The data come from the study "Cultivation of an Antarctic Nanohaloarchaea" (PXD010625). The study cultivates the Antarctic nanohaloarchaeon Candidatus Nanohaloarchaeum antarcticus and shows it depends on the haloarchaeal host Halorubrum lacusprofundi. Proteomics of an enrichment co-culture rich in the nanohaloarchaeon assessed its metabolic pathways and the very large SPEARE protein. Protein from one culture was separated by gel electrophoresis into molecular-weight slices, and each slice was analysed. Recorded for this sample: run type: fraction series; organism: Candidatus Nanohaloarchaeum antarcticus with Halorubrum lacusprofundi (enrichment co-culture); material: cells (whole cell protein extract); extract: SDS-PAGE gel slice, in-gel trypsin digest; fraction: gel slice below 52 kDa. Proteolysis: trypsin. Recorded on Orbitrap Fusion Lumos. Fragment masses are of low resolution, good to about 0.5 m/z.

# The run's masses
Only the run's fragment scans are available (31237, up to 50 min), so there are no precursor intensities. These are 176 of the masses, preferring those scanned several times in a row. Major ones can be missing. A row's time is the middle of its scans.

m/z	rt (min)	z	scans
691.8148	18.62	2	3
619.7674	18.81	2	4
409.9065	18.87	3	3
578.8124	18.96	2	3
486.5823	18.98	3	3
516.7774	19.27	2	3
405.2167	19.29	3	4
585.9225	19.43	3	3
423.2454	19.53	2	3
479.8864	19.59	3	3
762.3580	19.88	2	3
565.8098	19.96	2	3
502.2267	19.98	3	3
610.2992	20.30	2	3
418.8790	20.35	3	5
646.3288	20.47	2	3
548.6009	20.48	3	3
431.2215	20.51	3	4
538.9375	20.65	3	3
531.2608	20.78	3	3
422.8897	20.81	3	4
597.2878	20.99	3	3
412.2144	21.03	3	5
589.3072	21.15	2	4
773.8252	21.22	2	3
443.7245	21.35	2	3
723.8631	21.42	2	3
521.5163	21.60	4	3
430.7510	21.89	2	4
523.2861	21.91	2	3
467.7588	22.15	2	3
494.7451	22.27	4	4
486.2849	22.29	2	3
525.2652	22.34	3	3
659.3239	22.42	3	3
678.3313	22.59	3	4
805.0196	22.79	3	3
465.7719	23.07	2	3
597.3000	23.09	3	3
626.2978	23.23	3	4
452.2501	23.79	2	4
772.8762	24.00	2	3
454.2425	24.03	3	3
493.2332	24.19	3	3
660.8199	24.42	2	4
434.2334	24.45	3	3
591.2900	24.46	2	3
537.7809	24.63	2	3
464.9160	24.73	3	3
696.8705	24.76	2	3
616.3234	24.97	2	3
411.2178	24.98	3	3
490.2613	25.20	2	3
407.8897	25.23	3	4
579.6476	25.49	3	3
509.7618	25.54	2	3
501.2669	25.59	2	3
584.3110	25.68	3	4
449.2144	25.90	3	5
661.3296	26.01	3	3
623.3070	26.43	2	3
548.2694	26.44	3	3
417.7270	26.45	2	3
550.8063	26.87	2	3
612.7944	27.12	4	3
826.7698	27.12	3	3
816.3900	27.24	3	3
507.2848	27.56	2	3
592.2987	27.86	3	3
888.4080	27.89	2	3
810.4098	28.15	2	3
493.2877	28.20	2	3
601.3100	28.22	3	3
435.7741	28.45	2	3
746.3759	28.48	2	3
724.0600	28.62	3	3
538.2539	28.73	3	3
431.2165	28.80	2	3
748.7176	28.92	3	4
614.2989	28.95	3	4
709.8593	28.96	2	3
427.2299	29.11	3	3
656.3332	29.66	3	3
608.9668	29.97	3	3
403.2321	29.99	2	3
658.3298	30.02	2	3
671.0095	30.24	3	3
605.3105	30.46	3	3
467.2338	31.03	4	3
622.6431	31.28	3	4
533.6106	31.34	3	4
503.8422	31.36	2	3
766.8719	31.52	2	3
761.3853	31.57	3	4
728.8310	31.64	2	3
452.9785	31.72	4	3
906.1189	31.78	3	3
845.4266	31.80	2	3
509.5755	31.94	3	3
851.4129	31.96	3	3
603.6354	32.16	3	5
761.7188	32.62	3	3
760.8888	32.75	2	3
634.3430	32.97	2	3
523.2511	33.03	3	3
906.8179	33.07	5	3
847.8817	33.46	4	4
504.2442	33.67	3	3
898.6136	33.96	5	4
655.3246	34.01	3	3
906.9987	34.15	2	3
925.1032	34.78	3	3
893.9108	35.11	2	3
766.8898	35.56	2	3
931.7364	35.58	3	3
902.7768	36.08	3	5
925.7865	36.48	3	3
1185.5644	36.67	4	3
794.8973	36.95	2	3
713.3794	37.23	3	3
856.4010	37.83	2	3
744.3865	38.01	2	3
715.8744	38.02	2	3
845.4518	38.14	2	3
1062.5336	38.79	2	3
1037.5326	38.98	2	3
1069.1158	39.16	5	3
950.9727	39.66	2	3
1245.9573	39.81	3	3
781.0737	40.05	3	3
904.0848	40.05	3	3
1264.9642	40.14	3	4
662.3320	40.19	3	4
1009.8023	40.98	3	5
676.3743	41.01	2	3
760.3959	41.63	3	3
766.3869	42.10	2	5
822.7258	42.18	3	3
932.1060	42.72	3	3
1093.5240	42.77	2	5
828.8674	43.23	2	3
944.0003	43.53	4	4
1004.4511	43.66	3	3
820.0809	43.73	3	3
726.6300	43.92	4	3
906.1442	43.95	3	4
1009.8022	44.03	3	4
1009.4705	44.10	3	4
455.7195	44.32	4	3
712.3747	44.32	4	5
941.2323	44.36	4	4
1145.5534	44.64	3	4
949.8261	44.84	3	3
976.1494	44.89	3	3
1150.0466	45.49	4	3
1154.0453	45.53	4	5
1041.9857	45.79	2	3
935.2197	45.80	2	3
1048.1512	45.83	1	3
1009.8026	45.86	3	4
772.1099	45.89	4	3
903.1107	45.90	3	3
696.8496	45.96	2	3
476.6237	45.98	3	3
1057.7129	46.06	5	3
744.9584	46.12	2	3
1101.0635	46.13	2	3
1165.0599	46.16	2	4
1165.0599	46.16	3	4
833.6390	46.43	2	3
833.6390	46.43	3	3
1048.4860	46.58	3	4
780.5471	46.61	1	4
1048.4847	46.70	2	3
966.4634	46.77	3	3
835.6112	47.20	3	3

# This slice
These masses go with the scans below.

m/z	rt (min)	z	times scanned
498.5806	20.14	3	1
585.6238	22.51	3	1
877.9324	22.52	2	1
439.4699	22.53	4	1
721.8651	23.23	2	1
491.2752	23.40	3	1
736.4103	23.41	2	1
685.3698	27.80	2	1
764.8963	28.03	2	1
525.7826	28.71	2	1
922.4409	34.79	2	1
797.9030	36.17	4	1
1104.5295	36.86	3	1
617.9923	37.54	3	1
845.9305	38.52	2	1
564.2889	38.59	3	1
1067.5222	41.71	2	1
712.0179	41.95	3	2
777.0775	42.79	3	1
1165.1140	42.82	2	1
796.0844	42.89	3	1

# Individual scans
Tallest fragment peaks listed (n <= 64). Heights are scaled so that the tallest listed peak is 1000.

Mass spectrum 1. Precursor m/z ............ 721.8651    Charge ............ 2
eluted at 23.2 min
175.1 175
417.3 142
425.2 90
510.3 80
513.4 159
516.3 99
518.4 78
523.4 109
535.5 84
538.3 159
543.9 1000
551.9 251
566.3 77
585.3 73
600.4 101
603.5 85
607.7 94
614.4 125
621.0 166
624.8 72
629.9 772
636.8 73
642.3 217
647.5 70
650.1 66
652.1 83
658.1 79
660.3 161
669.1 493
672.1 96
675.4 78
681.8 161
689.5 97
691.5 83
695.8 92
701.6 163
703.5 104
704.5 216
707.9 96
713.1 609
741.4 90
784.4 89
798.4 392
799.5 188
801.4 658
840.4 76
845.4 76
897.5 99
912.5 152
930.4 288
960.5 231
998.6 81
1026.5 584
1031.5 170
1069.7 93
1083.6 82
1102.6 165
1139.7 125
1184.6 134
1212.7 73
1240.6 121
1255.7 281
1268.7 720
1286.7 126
Best hit: AVADREPTGELER
Assignment confidence: confident, 99%
Matched peaks:
175.1 y1 +R
417.3 y3 +LE
603.5 y5 +GE
704.5 y6 +T
801.4 y7 +P
930.4 y8 +E
543.9 y9^2+ +R
636.8 y11^2+ +AD
513.4 b5
642.3 b6 +E
840.4 b8 +PT
897.5 b9 +G
1026.5 b10 +E
1139.7 b11 +L
1268.7 b12 +E
585.3 y5-H2O
784.4 y7-NH3
912.5 y8-H2O
1184.6 y10-NH3
1255.7 y11-NH3
713.1 precursor-H2O^2+

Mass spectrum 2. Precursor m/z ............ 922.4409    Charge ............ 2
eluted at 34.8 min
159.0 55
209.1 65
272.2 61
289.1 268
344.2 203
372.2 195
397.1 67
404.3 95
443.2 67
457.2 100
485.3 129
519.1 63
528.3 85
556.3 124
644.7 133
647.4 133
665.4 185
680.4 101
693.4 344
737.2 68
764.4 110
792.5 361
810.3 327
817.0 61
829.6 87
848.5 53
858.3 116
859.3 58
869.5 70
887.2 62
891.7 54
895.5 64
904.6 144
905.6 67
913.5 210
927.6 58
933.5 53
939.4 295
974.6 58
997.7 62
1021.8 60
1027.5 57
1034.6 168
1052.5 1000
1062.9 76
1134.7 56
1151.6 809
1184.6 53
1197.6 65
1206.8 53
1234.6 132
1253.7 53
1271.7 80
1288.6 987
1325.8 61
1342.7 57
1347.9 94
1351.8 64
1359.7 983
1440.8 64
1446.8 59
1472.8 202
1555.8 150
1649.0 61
Best hit: VGGWVGHVLEQYDDNR
Assignment confidence: tentative, 50%
Close rivals: VGGWGVHVLEQYDDNR - tentative, 45%
Two adjacent residues could be the other way round.
Matched peaks (top candidate):
289.1 y2 +NR
404.3 y3 +D
519.1 y4 +D
810.3 y6 +QY
939.4 y7 +E
1052.5 y8 +L
1151.6 y9 +V
1288.6 y10 +H
644.7 y10^2+
556.3 b6
693.4 b7 +H
792.5 b8 +V
905.6 b9 +L
1034.6 b10 +E
1325.8 b12 +QY
1440.8 b13 +D
1555.8 b14 +D
272.2 y2-NH3
1271.7 y10-NH3
372.2 a4
528.3 a6
665.4 a7
764.4 a8
913.5 precursor-H2O^2+
159.0 W immonium

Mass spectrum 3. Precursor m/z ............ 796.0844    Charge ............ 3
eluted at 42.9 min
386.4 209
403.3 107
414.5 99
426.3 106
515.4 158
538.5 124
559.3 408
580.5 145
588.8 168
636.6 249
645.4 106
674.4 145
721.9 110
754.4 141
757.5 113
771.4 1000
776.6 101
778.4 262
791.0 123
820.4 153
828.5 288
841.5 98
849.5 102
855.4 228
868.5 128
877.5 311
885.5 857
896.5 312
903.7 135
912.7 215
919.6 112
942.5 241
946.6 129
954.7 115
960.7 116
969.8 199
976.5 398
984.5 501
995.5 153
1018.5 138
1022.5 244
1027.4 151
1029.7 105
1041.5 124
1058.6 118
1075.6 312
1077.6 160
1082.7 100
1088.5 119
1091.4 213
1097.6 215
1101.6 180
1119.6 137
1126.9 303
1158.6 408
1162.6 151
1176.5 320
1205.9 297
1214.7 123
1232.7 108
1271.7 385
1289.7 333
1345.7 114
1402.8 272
Best hit: GYDFTH[Carbamidomethyl]VVVTLLVNPDGVVER
Assignment confidence: tentative, 40%
Close rivals: GYD[Carbamidomethyl]FTHVVVTLLVNPDGVVER - doubtful, 20%; [Carbamidomethyl]-GYDFTHVVVTLLVNPDGVVER - doubtful, 15%
Positional isomers that this scan does not fully resolve.
Matched peaks (top candidate):
403.3 y3 +VER
559.3 y5 +GV
674.4 y6 +D
771.4 y7 +P
386.4 y7^2+
885.5 y8 +N
984.5 y9 +V
1097.6 y10 +L
778.4 b6
877.5 b7 +V
976.5 b8 +V
1075.6 b9 +V
538.5 b9^2+
1176.5 b10 +T
588.8 b10^2+
1289.7 b11 +L
645.4 b11^2+
1402.8 b12 +L
754.4 y7-NH3
1158.6 b10-H2O
1271.7 b11-H2O
849.5 a7

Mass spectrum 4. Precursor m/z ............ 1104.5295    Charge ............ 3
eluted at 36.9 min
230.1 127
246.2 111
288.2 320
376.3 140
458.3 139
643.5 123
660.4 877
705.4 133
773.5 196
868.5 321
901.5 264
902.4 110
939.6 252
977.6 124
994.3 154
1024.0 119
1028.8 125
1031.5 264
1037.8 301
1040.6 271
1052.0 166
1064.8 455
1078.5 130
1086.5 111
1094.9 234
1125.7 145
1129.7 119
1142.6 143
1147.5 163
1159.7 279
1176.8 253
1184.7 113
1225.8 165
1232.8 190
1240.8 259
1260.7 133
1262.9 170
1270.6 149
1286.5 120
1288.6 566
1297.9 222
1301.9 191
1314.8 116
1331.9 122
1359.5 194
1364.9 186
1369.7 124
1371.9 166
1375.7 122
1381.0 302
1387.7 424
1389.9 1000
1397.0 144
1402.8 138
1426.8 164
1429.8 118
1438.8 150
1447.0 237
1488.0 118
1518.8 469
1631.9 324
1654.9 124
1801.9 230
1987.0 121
Best hit: GTFIDPSLEYDSGQGLLMVEQEEIPNHHR
Assignment confidence: confident, 99%
Matched peaks:
660.4 y5
773.5 y6 +I
1031.5 y8 +EE
1159.7 y9 +Q
1288.6 y10 +E
1387.7 y11 +V
1518.8 y12 +M
1631.9 y13 +L
1801.9 y15 +GL
901.5 y15^2+
1987.0 y17 +GQ
994.3 y17^2+
1037.8 y18^2+ +S
1176.8 y20^2+ +YD
1297.9 y22^2+ +LE
1389.9 y24^2+ +PS
1052.0 y27^3+ +FID
1142.6 y9-NH3
1369.7 y11-H2O
1028.8 y18-H2O^2+
1381.0 y24-H2O^2+
288.2 b3-H2O

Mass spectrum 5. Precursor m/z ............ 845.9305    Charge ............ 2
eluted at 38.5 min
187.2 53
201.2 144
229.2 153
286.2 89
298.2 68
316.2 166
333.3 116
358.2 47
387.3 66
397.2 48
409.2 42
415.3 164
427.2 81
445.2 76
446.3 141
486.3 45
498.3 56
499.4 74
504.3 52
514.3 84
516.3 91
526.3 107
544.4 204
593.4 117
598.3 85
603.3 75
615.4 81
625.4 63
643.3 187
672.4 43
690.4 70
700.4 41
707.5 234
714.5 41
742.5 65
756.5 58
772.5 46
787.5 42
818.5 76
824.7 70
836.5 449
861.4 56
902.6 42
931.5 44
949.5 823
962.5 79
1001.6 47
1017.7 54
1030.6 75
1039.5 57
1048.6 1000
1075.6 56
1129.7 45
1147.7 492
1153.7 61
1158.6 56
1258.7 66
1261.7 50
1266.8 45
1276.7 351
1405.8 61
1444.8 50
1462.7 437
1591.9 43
Best hit: VEGEEVVIENFLGEK
Assignment confidence: confident, 99%
Matched peaks:
333.3 y3 +GEK
446.3 y4 +L
593.4 y5 +F
707.5 y6 +N
836.5 y7 +E
949.5 y8 +I
1048.6 y9 +V
1147.7 y10 +V
1276.7 y11 +E
1405.8 y12 +E
1462.7 y13 +G
1591.9 y14 +E
229.2 b2 +VE
286.2 b3 +G
415.3 b4 +E
544.4 b5 +E
643.3 b6 +V
742.5 b7 +V
316.2 y3-NH3
690.4 y6-NH3
818.5 y7-H2O
931.5 y8-H2O
1030.6 y9-H2O
1129.7 y10-H2O
1258.7 y11-H2O
1444.8 y13-H2O
787.5 y14-H2O^2+
397.2 b4-H2O
526.3 b5-H2O
625.4 b6-H2O
201.2 a2
387.3 a4
516.3 a5
615.4 a6
714.5 a7

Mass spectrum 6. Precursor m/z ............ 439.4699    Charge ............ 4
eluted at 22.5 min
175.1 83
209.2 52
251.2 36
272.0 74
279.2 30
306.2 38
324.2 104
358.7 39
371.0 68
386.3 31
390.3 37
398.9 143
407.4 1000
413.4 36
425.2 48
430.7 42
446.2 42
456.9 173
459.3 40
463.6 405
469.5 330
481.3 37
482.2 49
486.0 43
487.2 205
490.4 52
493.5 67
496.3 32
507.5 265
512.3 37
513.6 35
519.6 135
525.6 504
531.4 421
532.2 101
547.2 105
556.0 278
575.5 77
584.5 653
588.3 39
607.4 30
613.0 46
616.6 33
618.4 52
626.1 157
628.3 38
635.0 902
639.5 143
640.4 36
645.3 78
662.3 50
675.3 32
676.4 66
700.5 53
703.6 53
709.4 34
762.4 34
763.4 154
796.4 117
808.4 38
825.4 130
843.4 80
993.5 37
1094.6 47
Best hit: YDAHTGPTVPNRGVDR
Assignment confidence: confident, 99%
Matched peaks:
175.1 y1 +R
446.2 y4 +GVD
407.4 y7^2+ +PNR
456.9 y8^2+ +V
507.5 y9^2+ +T
556.0 y10^2+ +P
584.5 y11^2+ +G
635.0 y12^2+ +T
703.6 y13^2+ +H
469.5 y13^3+
531.4 y15^3+ +DA
279.2 b2 +YD
487.2 b4 +AH
588.3 b5 +T
645.3 b6 +G
843.4 b8 +PT
626.1 y12-H2O^2+
825.4 b8-H2O
251.2 a2
547.2 y10-H2O^2+ or y10-NH3^2+
796.4 y15^2+ or y7-NH3

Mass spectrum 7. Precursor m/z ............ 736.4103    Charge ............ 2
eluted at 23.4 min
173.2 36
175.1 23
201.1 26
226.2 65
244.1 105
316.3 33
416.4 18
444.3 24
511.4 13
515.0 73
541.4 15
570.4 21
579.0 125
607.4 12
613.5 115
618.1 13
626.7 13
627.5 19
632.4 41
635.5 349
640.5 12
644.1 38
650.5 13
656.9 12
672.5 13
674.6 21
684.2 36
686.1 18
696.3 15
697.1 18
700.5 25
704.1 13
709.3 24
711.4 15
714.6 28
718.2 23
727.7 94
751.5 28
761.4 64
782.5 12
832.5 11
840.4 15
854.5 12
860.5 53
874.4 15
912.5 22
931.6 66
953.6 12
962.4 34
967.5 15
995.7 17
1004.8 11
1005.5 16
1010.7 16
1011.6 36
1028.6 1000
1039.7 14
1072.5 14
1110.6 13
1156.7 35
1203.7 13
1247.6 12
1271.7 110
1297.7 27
Best hit: TVDKPAVESELKR
Assignment confidence: confident, 99%
Matched peaks:
175.1 y1 +R
632.4 y5
761.4 y6 +E
860.5 y7 +V
931.6 y8 +A
1028.6 y9 +P
515.0 y9^2+
1156.7 y10 +K
579.0 y10^2+
1271.7 y11 +D
201.1 b2 +TV
316.3 b3 +D
444.3 b4 +K
711.4 b7 +PAV
840.4 b8 +E
1297.7 b12
1011.6 y9-NH3
173.2 a2
727.7 precursor-H2O^2+

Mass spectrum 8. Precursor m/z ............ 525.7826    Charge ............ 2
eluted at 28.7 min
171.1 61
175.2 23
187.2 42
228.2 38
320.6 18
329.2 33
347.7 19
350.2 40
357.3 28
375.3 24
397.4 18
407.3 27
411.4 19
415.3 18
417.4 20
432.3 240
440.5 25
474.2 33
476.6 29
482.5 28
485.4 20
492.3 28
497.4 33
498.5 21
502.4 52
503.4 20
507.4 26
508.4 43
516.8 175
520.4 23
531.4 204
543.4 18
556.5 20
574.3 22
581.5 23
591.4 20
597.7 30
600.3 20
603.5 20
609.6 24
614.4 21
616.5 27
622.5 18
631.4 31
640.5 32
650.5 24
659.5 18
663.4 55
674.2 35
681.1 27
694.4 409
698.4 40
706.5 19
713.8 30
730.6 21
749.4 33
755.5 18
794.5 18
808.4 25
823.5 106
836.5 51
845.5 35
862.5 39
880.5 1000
Best hit: GIGEYVGTVR
Assignment confidence: confident, 99%
Matched peaks:
175.2 y1 +R
375.3 y3 +TV
432.3 y4 +G
531.4 y5 +V
694.4 y6 +Y
823.5 y7 +E
880.5 y8 +G
171.1 b2 +GI
228.2 b3 +G
520.4 b5 +EY
862.5 y8-H2O
329.2 a4
492.3 a5
749.4 a8
516.8 precursor-H2O^2+

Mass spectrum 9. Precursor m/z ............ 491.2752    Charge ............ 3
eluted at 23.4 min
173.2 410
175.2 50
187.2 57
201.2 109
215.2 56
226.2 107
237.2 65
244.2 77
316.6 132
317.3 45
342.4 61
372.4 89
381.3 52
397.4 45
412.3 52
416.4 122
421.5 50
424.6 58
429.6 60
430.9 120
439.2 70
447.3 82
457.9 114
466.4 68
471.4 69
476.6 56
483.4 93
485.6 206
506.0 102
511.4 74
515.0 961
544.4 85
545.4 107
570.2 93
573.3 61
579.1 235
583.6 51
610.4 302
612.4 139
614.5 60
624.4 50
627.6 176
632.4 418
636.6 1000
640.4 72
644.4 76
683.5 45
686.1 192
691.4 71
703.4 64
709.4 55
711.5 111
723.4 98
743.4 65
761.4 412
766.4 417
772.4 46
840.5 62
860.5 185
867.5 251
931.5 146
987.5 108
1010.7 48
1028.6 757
The same neutral mass as scan 7, in a different charge state and at about the same time. Recurring here: that scan's y1, y5, y6, y7, y8, y9, y9^2+ and y10^2+.
Best hit: TVDKPAVESELKR
Assignment confidence: confident, 99%
Matched peaks:
175.2 y1 +R
416.4 y3 +LK
545.4 y4 +E
632.4 y5 +S
316.6 y5^2+
761.4 y6 +E
381.3 y6^2+
860.5 y7 +V
430.9 y7^2+
931.5 y8 +A
466.4 y8^2+
1028.6 y9 +P
515.0 y9^2+
579.1 y10^2+ +K
636.6 y11^2+ +D
686.1 y12^2+ +V
201.2 b2 +TV
612.4 b6
711.5 b7 +V
840.5 b8 +E
743.4 y6-H2O
372.4 y6-H2O^2+
506.0 y9-H2O^2+
627.6 y11-H2O^2+
640.4 b12-H2O^2+
173.2 a2
485.6 precursor-H2O^3+

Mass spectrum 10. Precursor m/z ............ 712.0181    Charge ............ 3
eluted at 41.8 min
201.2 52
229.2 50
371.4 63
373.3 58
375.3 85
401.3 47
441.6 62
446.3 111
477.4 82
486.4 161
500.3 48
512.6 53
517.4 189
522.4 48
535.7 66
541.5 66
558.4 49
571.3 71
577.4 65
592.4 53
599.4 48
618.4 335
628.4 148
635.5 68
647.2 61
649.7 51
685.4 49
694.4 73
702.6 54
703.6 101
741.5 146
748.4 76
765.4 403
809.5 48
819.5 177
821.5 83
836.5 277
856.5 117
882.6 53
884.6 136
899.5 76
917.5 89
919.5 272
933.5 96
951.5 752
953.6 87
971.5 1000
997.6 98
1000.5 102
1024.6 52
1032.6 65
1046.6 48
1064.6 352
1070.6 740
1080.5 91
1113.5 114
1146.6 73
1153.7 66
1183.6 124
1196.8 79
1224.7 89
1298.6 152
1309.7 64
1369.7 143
Best hit: RLDGEGIDDVIDAFTAAAER
Assignment confidence: confident, 99%
Matched peaks:
375.3 y3 +AER
446.3 y4 +A
517.4 y5 +A
618.4 y6 +T
765.4 y7 +F
836.5 y8 +A
951.5 y9 +D
1064.6 y10 +I
571.3 b5
628.4 b6 +G
741.5 b7 +I
371.4 b7^2+
856.5 b8 +D
971.5 b9 +D
486.4 b9^2+
1070.6 b10 +V
535.7 b10^2+
1183.6 b11 +I
592.4 b11^2+
1298.6 b12 +D
1369.7 b13 +A
685.4 b13^2+
809.5 b15^2+ +FT
500.3 y5-NH3
748.4 y7-NH3
819.5 y8-NH3
1046.6 y10-H2O
1146.6 y11-NH3

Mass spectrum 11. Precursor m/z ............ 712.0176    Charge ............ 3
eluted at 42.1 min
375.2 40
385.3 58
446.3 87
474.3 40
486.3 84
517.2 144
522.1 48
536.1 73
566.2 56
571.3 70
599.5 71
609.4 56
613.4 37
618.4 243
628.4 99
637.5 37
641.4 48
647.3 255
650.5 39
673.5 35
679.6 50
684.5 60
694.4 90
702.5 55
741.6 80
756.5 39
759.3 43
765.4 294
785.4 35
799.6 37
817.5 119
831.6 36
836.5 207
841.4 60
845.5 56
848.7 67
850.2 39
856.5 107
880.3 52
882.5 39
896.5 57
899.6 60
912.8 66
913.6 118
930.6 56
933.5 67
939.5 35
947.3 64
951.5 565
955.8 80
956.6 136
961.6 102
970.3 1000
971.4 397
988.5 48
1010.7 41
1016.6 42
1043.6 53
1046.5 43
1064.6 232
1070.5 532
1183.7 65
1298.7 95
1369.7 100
The same precursor as scan 10 and at about the same time. Recurring here: that scan's y3, y4, y5, y6, y7, y8, y9 and y10.
Best hit: RLDGEGIDDVIDAFTAAAER
Assignment confidence: confident, 99%
Matched peaks:
375.2 y3 +AER
446.3 y4 +A
517.2 y5 +A
618.4 y6 +T
765.4 y7 +F
836.5 y8 +A
951.5 y9 +D
1064.6 y10 +I
385.3 b3 +RLD
571.3 b5 +GE
628.4 b6 +G
741.6 b7 +I
856.5 b8 +D
486.3 b9^2+ +D
1070.5 b10 +V
1183.7 b11 +I
1298.7 b12 +D
1369.7 b13 +A

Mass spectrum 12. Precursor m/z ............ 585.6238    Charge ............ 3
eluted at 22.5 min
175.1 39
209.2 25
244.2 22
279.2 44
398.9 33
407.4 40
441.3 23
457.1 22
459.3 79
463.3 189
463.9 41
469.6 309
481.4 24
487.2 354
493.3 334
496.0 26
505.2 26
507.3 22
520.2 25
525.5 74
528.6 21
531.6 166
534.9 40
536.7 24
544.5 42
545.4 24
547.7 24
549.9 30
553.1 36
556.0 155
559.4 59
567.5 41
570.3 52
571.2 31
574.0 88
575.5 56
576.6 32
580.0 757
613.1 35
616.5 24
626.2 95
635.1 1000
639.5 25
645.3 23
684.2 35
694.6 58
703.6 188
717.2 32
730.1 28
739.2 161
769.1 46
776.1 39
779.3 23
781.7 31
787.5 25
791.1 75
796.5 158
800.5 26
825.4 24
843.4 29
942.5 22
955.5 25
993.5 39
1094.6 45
Same neutral mass as scan 6, in a different charge state and at about the same time. Recurring here: scan 6's b8, y1, y9^2+, y10^2+, y12^2+, y13^2+, y13^3+ and y15^3+.
Best hit: YDAHTGPTVPNRGVDR
Assignment confidence: confident, 99%
Matched peaks:
175.1 y1 +R
507.3 y9^2+
556.0 y10^2+ +P
635.1 y12^2+ +TG
703.6 y13^2+ +H
469.6 y13^3+
739.2 y14^2+ +A
493.3 y14^3+
531.6 y15^3+ +D
279.2 b2 +YD
487.2 b4 +AH
645.3 b6 +TG
843.4 b8 +PT
942.5 b9 +V
791.1 b15^2+
570.3 b5-H2O
626.2 y12-H2O^2+ or y12-NH3^2+
796.5 y15^2+ or y7-NH3
580.0 precursor-H2O^3+

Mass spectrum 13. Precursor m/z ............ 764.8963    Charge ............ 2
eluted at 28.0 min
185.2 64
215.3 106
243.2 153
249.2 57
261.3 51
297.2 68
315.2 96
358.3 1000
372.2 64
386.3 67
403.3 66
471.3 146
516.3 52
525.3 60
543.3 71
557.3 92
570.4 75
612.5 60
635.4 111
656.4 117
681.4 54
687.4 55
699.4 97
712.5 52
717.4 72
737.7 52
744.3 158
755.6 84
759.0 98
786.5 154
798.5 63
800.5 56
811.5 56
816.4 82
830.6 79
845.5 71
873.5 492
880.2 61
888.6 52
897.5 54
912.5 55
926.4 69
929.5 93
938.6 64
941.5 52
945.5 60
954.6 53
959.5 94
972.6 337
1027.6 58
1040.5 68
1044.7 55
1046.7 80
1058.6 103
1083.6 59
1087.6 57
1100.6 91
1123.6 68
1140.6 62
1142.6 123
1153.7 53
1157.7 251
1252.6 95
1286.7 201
Best hit: IEEGQVSTEVVPGGK
Assignment confidence: confident, 99%
Matched peaks:
261.3 y3 +GGK
358.3 y4 +P
786.5 y8
873.5 y9 +S
972.6 y10 +V
1100.6 y11 +Q
1157.7 y12 +G
1286.7 y13 +E
243.2 b2 +IE
372.2 b3 +E
557.3 b5 +GQ
656.4 b6 +V
954.6 y10-H2O
1083.6 y11-NH3
1140.6 y12-NH3
699.4 y14-H2O^2+
1153.7 b11-H2O
215.3 a2
816.4 a8
945.5 a9
1044.7 a10

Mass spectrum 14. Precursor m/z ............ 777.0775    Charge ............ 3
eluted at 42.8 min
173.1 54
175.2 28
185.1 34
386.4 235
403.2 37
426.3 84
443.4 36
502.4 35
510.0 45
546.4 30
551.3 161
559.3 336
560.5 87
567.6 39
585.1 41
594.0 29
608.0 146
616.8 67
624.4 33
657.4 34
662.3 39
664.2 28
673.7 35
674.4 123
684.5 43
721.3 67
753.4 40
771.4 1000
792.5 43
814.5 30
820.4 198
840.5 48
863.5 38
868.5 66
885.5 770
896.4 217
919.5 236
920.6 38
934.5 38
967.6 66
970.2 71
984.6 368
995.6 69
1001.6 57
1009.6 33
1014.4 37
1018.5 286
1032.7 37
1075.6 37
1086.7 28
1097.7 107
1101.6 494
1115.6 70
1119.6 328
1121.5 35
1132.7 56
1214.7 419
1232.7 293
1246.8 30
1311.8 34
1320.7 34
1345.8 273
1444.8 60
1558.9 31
Best hit: GYDFTHVVVTLLVNPDGVVER
Assignment confidence: confident, 99%
Matched peaks:
175.2 y1 +R
403.2 y3 +VE
502.4 y4 +V
559.3 y5 +G
674.4 y6 +D
771.4 y7 +P
386.4 y7^2+
885.5 y8 +N
443.4 y8^2+
984.6 y9 +V
1097.7 y10 +L
1311.8 y12 +TL
721.3 b6
820.4 b7 +V
919.5 b8 +V
1018.5 b9 +V
1119.6 b10 +T
1232.7 b11 +L
1345.8 b12 +L
1444.8 b13 +V
1558.9 b14 +N
657.4 y6-NH3
753.4 y7-H2O
868.5 y8-NH3
967.6 y9-NH3
1101.6 b10-H2O
551.3 b10-H2O^2+
1214.7 b11-H2O
608.0 b11-H2O^2+
792.5 a7
920.6 b8 M+1

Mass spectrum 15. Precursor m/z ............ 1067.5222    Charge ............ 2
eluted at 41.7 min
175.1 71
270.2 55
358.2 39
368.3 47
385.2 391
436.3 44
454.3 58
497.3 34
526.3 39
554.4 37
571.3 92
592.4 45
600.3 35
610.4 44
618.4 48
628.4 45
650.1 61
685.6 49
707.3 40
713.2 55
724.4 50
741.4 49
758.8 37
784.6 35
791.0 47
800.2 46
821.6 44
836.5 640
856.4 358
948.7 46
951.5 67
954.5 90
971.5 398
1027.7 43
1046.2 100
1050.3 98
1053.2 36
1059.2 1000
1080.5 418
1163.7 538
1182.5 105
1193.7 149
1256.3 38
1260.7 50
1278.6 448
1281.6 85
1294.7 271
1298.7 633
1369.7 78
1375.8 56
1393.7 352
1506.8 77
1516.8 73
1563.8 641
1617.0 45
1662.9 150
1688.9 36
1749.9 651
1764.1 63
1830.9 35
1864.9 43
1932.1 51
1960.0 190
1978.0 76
The same neutral mass as scan 11, at another charge and at about the same time. The peaks in common include that scan's b6, b7, b8, b12, b13, y6, y8 and y9.
Best hit: RLDGEGIDDVIDAFTAAAER
Assignment confidence: confident, 99%
Matched peaks:
175.1 y1 +R
618.4 y6
836.5 y8 +AF
951.5 y9 +D
1163.7 y11 +VI
1278.6 y12 +D
1393.7 y13 +D
1506.8 y14 +I
1563.8 y15 +G
1749.9 y17 +GE
1864.9 y18 +D
1978.0 y19 +L
270.2 b2 +RL
385.2 b3 +D
571.3 b5 +GE
628.4 b6 +G
741.4 b7 +I
856.4 b8 +D
971.5 b9 +D
592.4 b11^2+ +VI
1298.7 b12 +D
1369.7 b13 +A
1516.8 b14 +F
1688.9 b16 +TA
1830.9 b18 +AA
1960.0 b19 +E
358.2 y3-NH3
1260.7 y12-H2O
368.3 b3-NH3
554.4 b5-NH3
610.4 b6-H2O
724.4 b7-NH3
954.5 b9-NH3
1281.6 b12-NH3

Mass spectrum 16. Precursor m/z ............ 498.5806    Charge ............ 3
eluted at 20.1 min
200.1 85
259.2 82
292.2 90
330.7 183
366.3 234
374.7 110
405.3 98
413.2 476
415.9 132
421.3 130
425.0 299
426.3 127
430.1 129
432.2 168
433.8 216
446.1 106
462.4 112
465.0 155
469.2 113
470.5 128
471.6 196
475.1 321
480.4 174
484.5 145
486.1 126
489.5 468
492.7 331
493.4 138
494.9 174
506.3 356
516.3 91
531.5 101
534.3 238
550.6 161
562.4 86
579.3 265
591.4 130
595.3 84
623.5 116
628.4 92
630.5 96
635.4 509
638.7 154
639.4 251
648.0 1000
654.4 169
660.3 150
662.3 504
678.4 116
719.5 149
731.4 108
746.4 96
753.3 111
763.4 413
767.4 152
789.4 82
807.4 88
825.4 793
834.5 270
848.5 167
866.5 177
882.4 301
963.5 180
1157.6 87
Best hit: AKHGHEAQESMLR
Assignment confidence: confident, 99%
Matched peaks:
506.3 y4
635.4 y5 +E
763.4 y6 +Q
834.5 y7 +A
963.5 y8 +E
1157.6 y10 +GH
579.3 y10^2+
648.0 y11^2+ +H
475.1 y12^3+ +K
200.1 b2 +AK
330.7 b6^2+
731.4 b7 +A
494.9 b9^2+ +QE
746.4 y6-NH3
421.3 b8-H2O^2+
366.3 b7^2+ or a4
660.3 b6 or b12^2+
492.7 precursor-H2O^3+

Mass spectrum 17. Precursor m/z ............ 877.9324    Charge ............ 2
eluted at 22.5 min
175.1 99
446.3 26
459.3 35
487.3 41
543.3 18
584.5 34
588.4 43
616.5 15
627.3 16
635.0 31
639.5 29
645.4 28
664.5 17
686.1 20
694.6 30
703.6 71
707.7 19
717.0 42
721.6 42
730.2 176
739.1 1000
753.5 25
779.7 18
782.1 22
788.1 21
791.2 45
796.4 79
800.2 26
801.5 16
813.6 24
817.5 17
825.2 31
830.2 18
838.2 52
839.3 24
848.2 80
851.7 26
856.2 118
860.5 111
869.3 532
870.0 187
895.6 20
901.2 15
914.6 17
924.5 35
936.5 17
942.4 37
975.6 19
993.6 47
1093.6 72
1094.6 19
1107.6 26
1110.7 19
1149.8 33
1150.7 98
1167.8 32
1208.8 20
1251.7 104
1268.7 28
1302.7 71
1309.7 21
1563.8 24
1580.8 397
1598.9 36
Same neutral mass as scan 6, in a different charge state and at about the same time. The peaks in common include that scan's b4, b5, b6, y1, y4, y12^2+ and y13^2+.
Best hit: YDAHTGPTVPNRGVDR
Assignment confidence: confident, 99%
Matched peaks:
175.1 y1 +R
446.3 y4 +GVD
813.6 y7 +PNR
1167.8 y11
1268.7 y12 +T
635.0 y12^2+
703.6 y13^2+ +H
739.1 y14^2+ +A
487.3 b4
588.4 b5 +T
645.4 b6 +G
942.4 b9 +PTV
1309.7 b12 +PNR
1580.8 b15 +GVD
1093.6 y10-NH3
1149.8 y11-H2O
1150.7 y11-NH3
1251.7 y12-NH3
730.2 y14-H2O^2+
627.3 b6-H2O
924.5 b9-H2O
1563.8 b15-NH3
459.3 a4
869.3 precursor-H2O^2+
1094.6 y10-NH3 M+1

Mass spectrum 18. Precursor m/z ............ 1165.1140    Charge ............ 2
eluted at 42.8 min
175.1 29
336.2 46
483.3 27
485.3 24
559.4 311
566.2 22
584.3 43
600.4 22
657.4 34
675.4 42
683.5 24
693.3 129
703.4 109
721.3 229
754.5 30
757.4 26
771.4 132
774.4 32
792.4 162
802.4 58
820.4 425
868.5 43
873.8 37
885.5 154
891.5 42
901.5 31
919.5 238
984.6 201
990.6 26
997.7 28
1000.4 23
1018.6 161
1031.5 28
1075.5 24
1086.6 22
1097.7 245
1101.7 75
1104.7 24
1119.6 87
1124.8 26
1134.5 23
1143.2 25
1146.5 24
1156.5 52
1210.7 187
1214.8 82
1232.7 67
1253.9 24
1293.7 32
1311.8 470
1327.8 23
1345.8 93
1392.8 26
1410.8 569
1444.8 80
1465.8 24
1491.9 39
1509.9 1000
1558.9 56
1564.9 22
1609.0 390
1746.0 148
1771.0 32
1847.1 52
The same neutral mass as scan 14, in a different charge state and at about the same time. The peaks in common include scan 14's b14, y1, y5, y7, y8, y9, y10 and y12.
Best hit: GYDFTHVVVTLLVNPDGVVER
Assignment confidence: confident, 99%
Matched peaks:
175.1 y1 +R
559.4 y5
771.4 y7 +PD
885.5 y8 +N
984.6 y9 +V
1097.7 y10 +L
1210.7 y11 +L
1311.8 y12 +T
1410.8 y13 +V
1509.9 y14 +V
1609.0 y15 +V
1746.0 y16 +H
1847.1 y17 +T
997.7 y18^2+ +F
336.2 b3 +GYD
483.3 b4 +F
584.3 b5 +T
721.3 b6 +H
820.4 b7 +V
919.5 b8 +V
1018.6 b9 +V
1119.6 b10 +T
1232.7 b11 +L
1345.8 b12 +L
1444.8 b13 +V
1558.9 b14 +N
1771.0 b16 +PD
485.3 y4-NH3
657.4 y6-NH3
754.5 y7-NH3
868.5 y8-NH3
1293.7 y12-H2O
1392.8 y13-H2O
1491.9 y14-H2O
566.2 b5-H2O
703.4 b6-H2O
802.4 b7-H2O
901.5 b8-H2O
1000.4 b9-H2O
1101.7 b10-H2O
1214.8 b11-H2O
1327.8 b12-H2O
693.3 a6
792.4 a7
891.5 a8
990.6 a9

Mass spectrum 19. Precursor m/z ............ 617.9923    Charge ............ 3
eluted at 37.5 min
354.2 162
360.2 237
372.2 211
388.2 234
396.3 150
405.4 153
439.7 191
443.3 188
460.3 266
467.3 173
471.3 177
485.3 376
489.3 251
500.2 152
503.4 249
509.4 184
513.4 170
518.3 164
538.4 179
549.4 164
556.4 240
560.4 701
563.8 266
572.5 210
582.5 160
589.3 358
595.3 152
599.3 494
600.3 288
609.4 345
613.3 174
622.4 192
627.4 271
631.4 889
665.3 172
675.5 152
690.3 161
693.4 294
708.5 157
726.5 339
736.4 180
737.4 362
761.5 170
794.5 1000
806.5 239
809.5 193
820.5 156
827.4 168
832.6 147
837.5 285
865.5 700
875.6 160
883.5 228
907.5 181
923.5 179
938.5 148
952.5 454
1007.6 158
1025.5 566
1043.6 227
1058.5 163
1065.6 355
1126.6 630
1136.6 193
Best hit: AGATAIAAVTC[Carbamidomethyl]AYAATALGK
Assignment confidence: confident, 99%
Matched peaks:
388.2 y4
489.3 y5 +T
560.4 y6 +A
631.4 y7 +A
794.5 y8 +Y
865.5 y9 +A
1025.5 y10 +C[Carbamidomethyl]
513.4 y10^2+
1126.6 y11 +T
563.8 y11^2+
372.2 b5
485.3 b6 +I
556.4 b7 +A
627.4 b8 +A
726.5 b9 +V
1058.5 b12 +TC[Carbamidomethyl]A
354.2 b5-H2O
467.3 b6-H2O
538.4 b7-H2O
708.5 b9-H2O
809.5 b10-H2O
405.4 b10-H2O^2+
827.4 b10 or y17^2+

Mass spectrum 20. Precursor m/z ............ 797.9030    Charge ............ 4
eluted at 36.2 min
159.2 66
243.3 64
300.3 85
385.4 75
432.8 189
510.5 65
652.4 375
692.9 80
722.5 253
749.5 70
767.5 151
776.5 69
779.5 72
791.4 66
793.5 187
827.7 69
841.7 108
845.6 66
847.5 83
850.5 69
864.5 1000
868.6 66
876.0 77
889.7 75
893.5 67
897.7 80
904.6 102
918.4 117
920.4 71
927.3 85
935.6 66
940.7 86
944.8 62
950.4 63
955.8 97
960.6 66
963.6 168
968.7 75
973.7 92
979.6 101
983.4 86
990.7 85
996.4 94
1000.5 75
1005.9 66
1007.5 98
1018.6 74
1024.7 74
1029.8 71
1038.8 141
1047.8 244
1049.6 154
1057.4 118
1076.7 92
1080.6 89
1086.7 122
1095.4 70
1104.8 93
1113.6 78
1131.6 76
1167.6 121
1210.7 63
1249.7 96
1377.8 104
Best hit: IEGLPVVHGAIYKFEGQ[Deamidated]ATTLVPDGPC[Carbamidomethyl]YR
Assignment confidence: leaning, 80%
Close rivals: IEGLPVVHGAIYKFEGQATTLVPDGPC[Carbamidomethyl]YR with an M+1 precursor - doubtful, 10%
Deamidation and a 13C precursor both add about 1 Da.
Matched peaks (top candidate):
652.4 y5
767.5 y6 +D
864.5 y7 +P
432.8 y7^2+
963.6 y8 +V
1076.7 y9 +L
243.3 b2 +IE
300.3 b3 +G
510.5 b5 +LP
845.6 b8 +VVH
973.7 b10 +GA
1086.7 b11 +I
1249.7 b12 +Y
1377.8 b13 +K
1057.4 b20^2+
1113.6 b21^2+ +L
1104.8 b21-H2O^2+
385.4 a4

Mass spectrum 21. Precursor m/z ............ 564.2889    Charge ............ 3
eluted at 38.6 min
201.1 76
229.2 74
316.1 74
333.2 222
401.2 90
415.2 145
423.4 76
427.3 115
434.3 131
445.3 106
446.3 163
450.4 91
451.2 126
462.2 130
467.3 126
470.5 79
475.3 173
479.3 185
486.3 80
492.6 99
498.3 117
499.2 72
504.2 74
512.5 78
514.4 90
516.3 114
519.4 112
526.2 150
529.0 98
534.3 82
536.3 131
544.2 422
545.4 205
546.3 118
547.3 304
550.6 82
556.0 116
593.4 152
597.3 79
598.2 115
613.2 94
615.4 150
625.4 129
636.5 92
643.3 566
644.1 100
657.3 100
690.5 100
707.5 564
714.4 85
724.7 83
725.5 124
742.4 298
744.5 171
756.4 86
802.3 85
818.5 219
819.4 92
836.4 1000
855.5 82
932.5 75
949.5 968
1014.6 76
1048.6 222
Same neutral mass as scan 5, at another charge and at about the same time. The peaks in common include that scan's b7, y3, y4, y5, y6, y7, y8 and y9.
Best hit: VEGEEVVIENFLGEK
Assignment confidence: confident, 99%
Matched peaks:
333.2 y3 +GEK
446.3 y4 +L
593.4 y5 +F
707.5 y6 +N
836.4 y7 +E
949.5 y8 +I
475.3 y8^2+
1048.6 y9 +V
229.2 b2 +VE
415.2 b4 +GE
544.2 b5 +E
643.3 b6 +V
742.4 b7 +V
855.5 b8 +I
316.1 y3-NH3
818.5 y7-H2O
932.5 y8-NH3
625.4 b6-H2O
201.1 a2
644.1 b6 M+1
819.4 y7-H2O M+1

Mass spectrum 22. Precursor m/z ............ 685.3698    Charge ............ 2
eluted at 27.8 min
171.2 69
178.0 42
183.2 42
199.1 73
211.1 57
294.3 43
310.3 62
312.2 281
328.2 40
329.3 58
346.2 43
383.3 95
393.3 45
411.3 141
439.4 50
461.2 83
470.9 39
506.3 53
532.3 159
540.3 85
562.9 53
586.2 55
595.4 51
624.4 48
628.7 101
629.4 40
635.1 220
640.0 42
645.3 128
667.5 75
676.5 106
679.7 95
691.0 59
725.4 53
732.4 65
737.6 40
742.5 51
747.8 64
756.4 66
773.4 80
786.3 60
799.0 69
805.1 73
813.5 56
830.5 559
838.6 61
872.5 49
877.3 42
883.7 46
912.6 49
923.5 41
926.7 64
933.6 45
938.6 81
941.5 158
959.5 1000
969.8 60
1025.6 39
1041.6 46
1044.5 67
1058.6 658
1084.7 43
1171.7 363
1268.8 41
Best hit: TPLVEGQIADQAK
Assignment confidence: confident, 99%
Matched peaks:
346.2 y3 +QAK
461.2 y4 +D
532.3 y5 +A
645.3 y6 +I
773.4 y7 +Q
830.5 y8 +G
959.5 y9 +E
1058.6 y10 +V
1171.7 y11 +L
1268.8 y12 +P
635.1 y12^2+
199.1 b2 +TP
312.2 b3 +L
411.3 b4 +V
540.3 b5 +E
725.4 b7 +GQ
838.6 b8 +I
328.2 y3-H2O
329.3 y3-NH3
756.4 y7-NH3
813.5 y8-NH3
941.5 y9-H2O
1041.6 y10-NH3
294.3 b3-H2O
393.3 b4-H2O
171.2 a2
383.3 a4
676.5 precursor-H2O^2+

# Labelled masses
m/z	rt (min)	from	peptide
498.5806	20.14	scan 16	AKHGHEAQESMLR
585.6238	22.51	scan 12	YDAHTGPTVPNRGVDR
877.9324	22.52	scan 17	YDAHTGPTVPNRGVDR
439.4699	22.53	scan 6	YDAHTGPTVPNRGVDR
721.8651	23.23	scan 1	AVADREPTGELER
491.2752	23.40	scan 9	TVDKPAVESELKR
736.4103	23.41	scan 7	TVDKPAVESELKR
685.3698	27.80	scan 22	TPLVEGQIADQAK
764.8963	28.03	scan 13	IEEGQVSTEVVPGGK
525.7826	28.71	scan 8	GIGEYVGTVR
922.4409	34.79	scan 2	VGGWVGHVLEQYDDNR (uncertain)
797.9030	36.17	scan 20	IEGLPVVHGAIYKFEGQ[Deamidated]ATTLVPDGPC[Carbamidomethyl]YR (uncertain)
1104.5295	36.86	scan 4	GTFIDPSLEYDSGQGLLMVEQEEIPNHHR
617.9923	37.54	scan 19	AGATAIAAVTC[Carbamidomethyl]AYAATALGK
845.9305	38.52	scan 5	VEGEEVVIENFLGEK
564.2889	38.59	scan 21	VEGEEVVIENFLGEK
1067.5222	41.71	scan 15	RLDGEGIDDVIDAFTAAAER
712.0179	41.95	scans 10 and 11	RLDGEGIDDVIDAFTAAAER
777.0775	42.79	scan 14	GYDFTHVVVTLLVNPDGVVER
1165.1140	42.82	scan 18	GYDFTHVVVTLLVNPDGVVER
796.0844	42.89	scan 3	GYDFTH[Carbamidomethyl]VVVTLLVNPDGVVER (only a guess)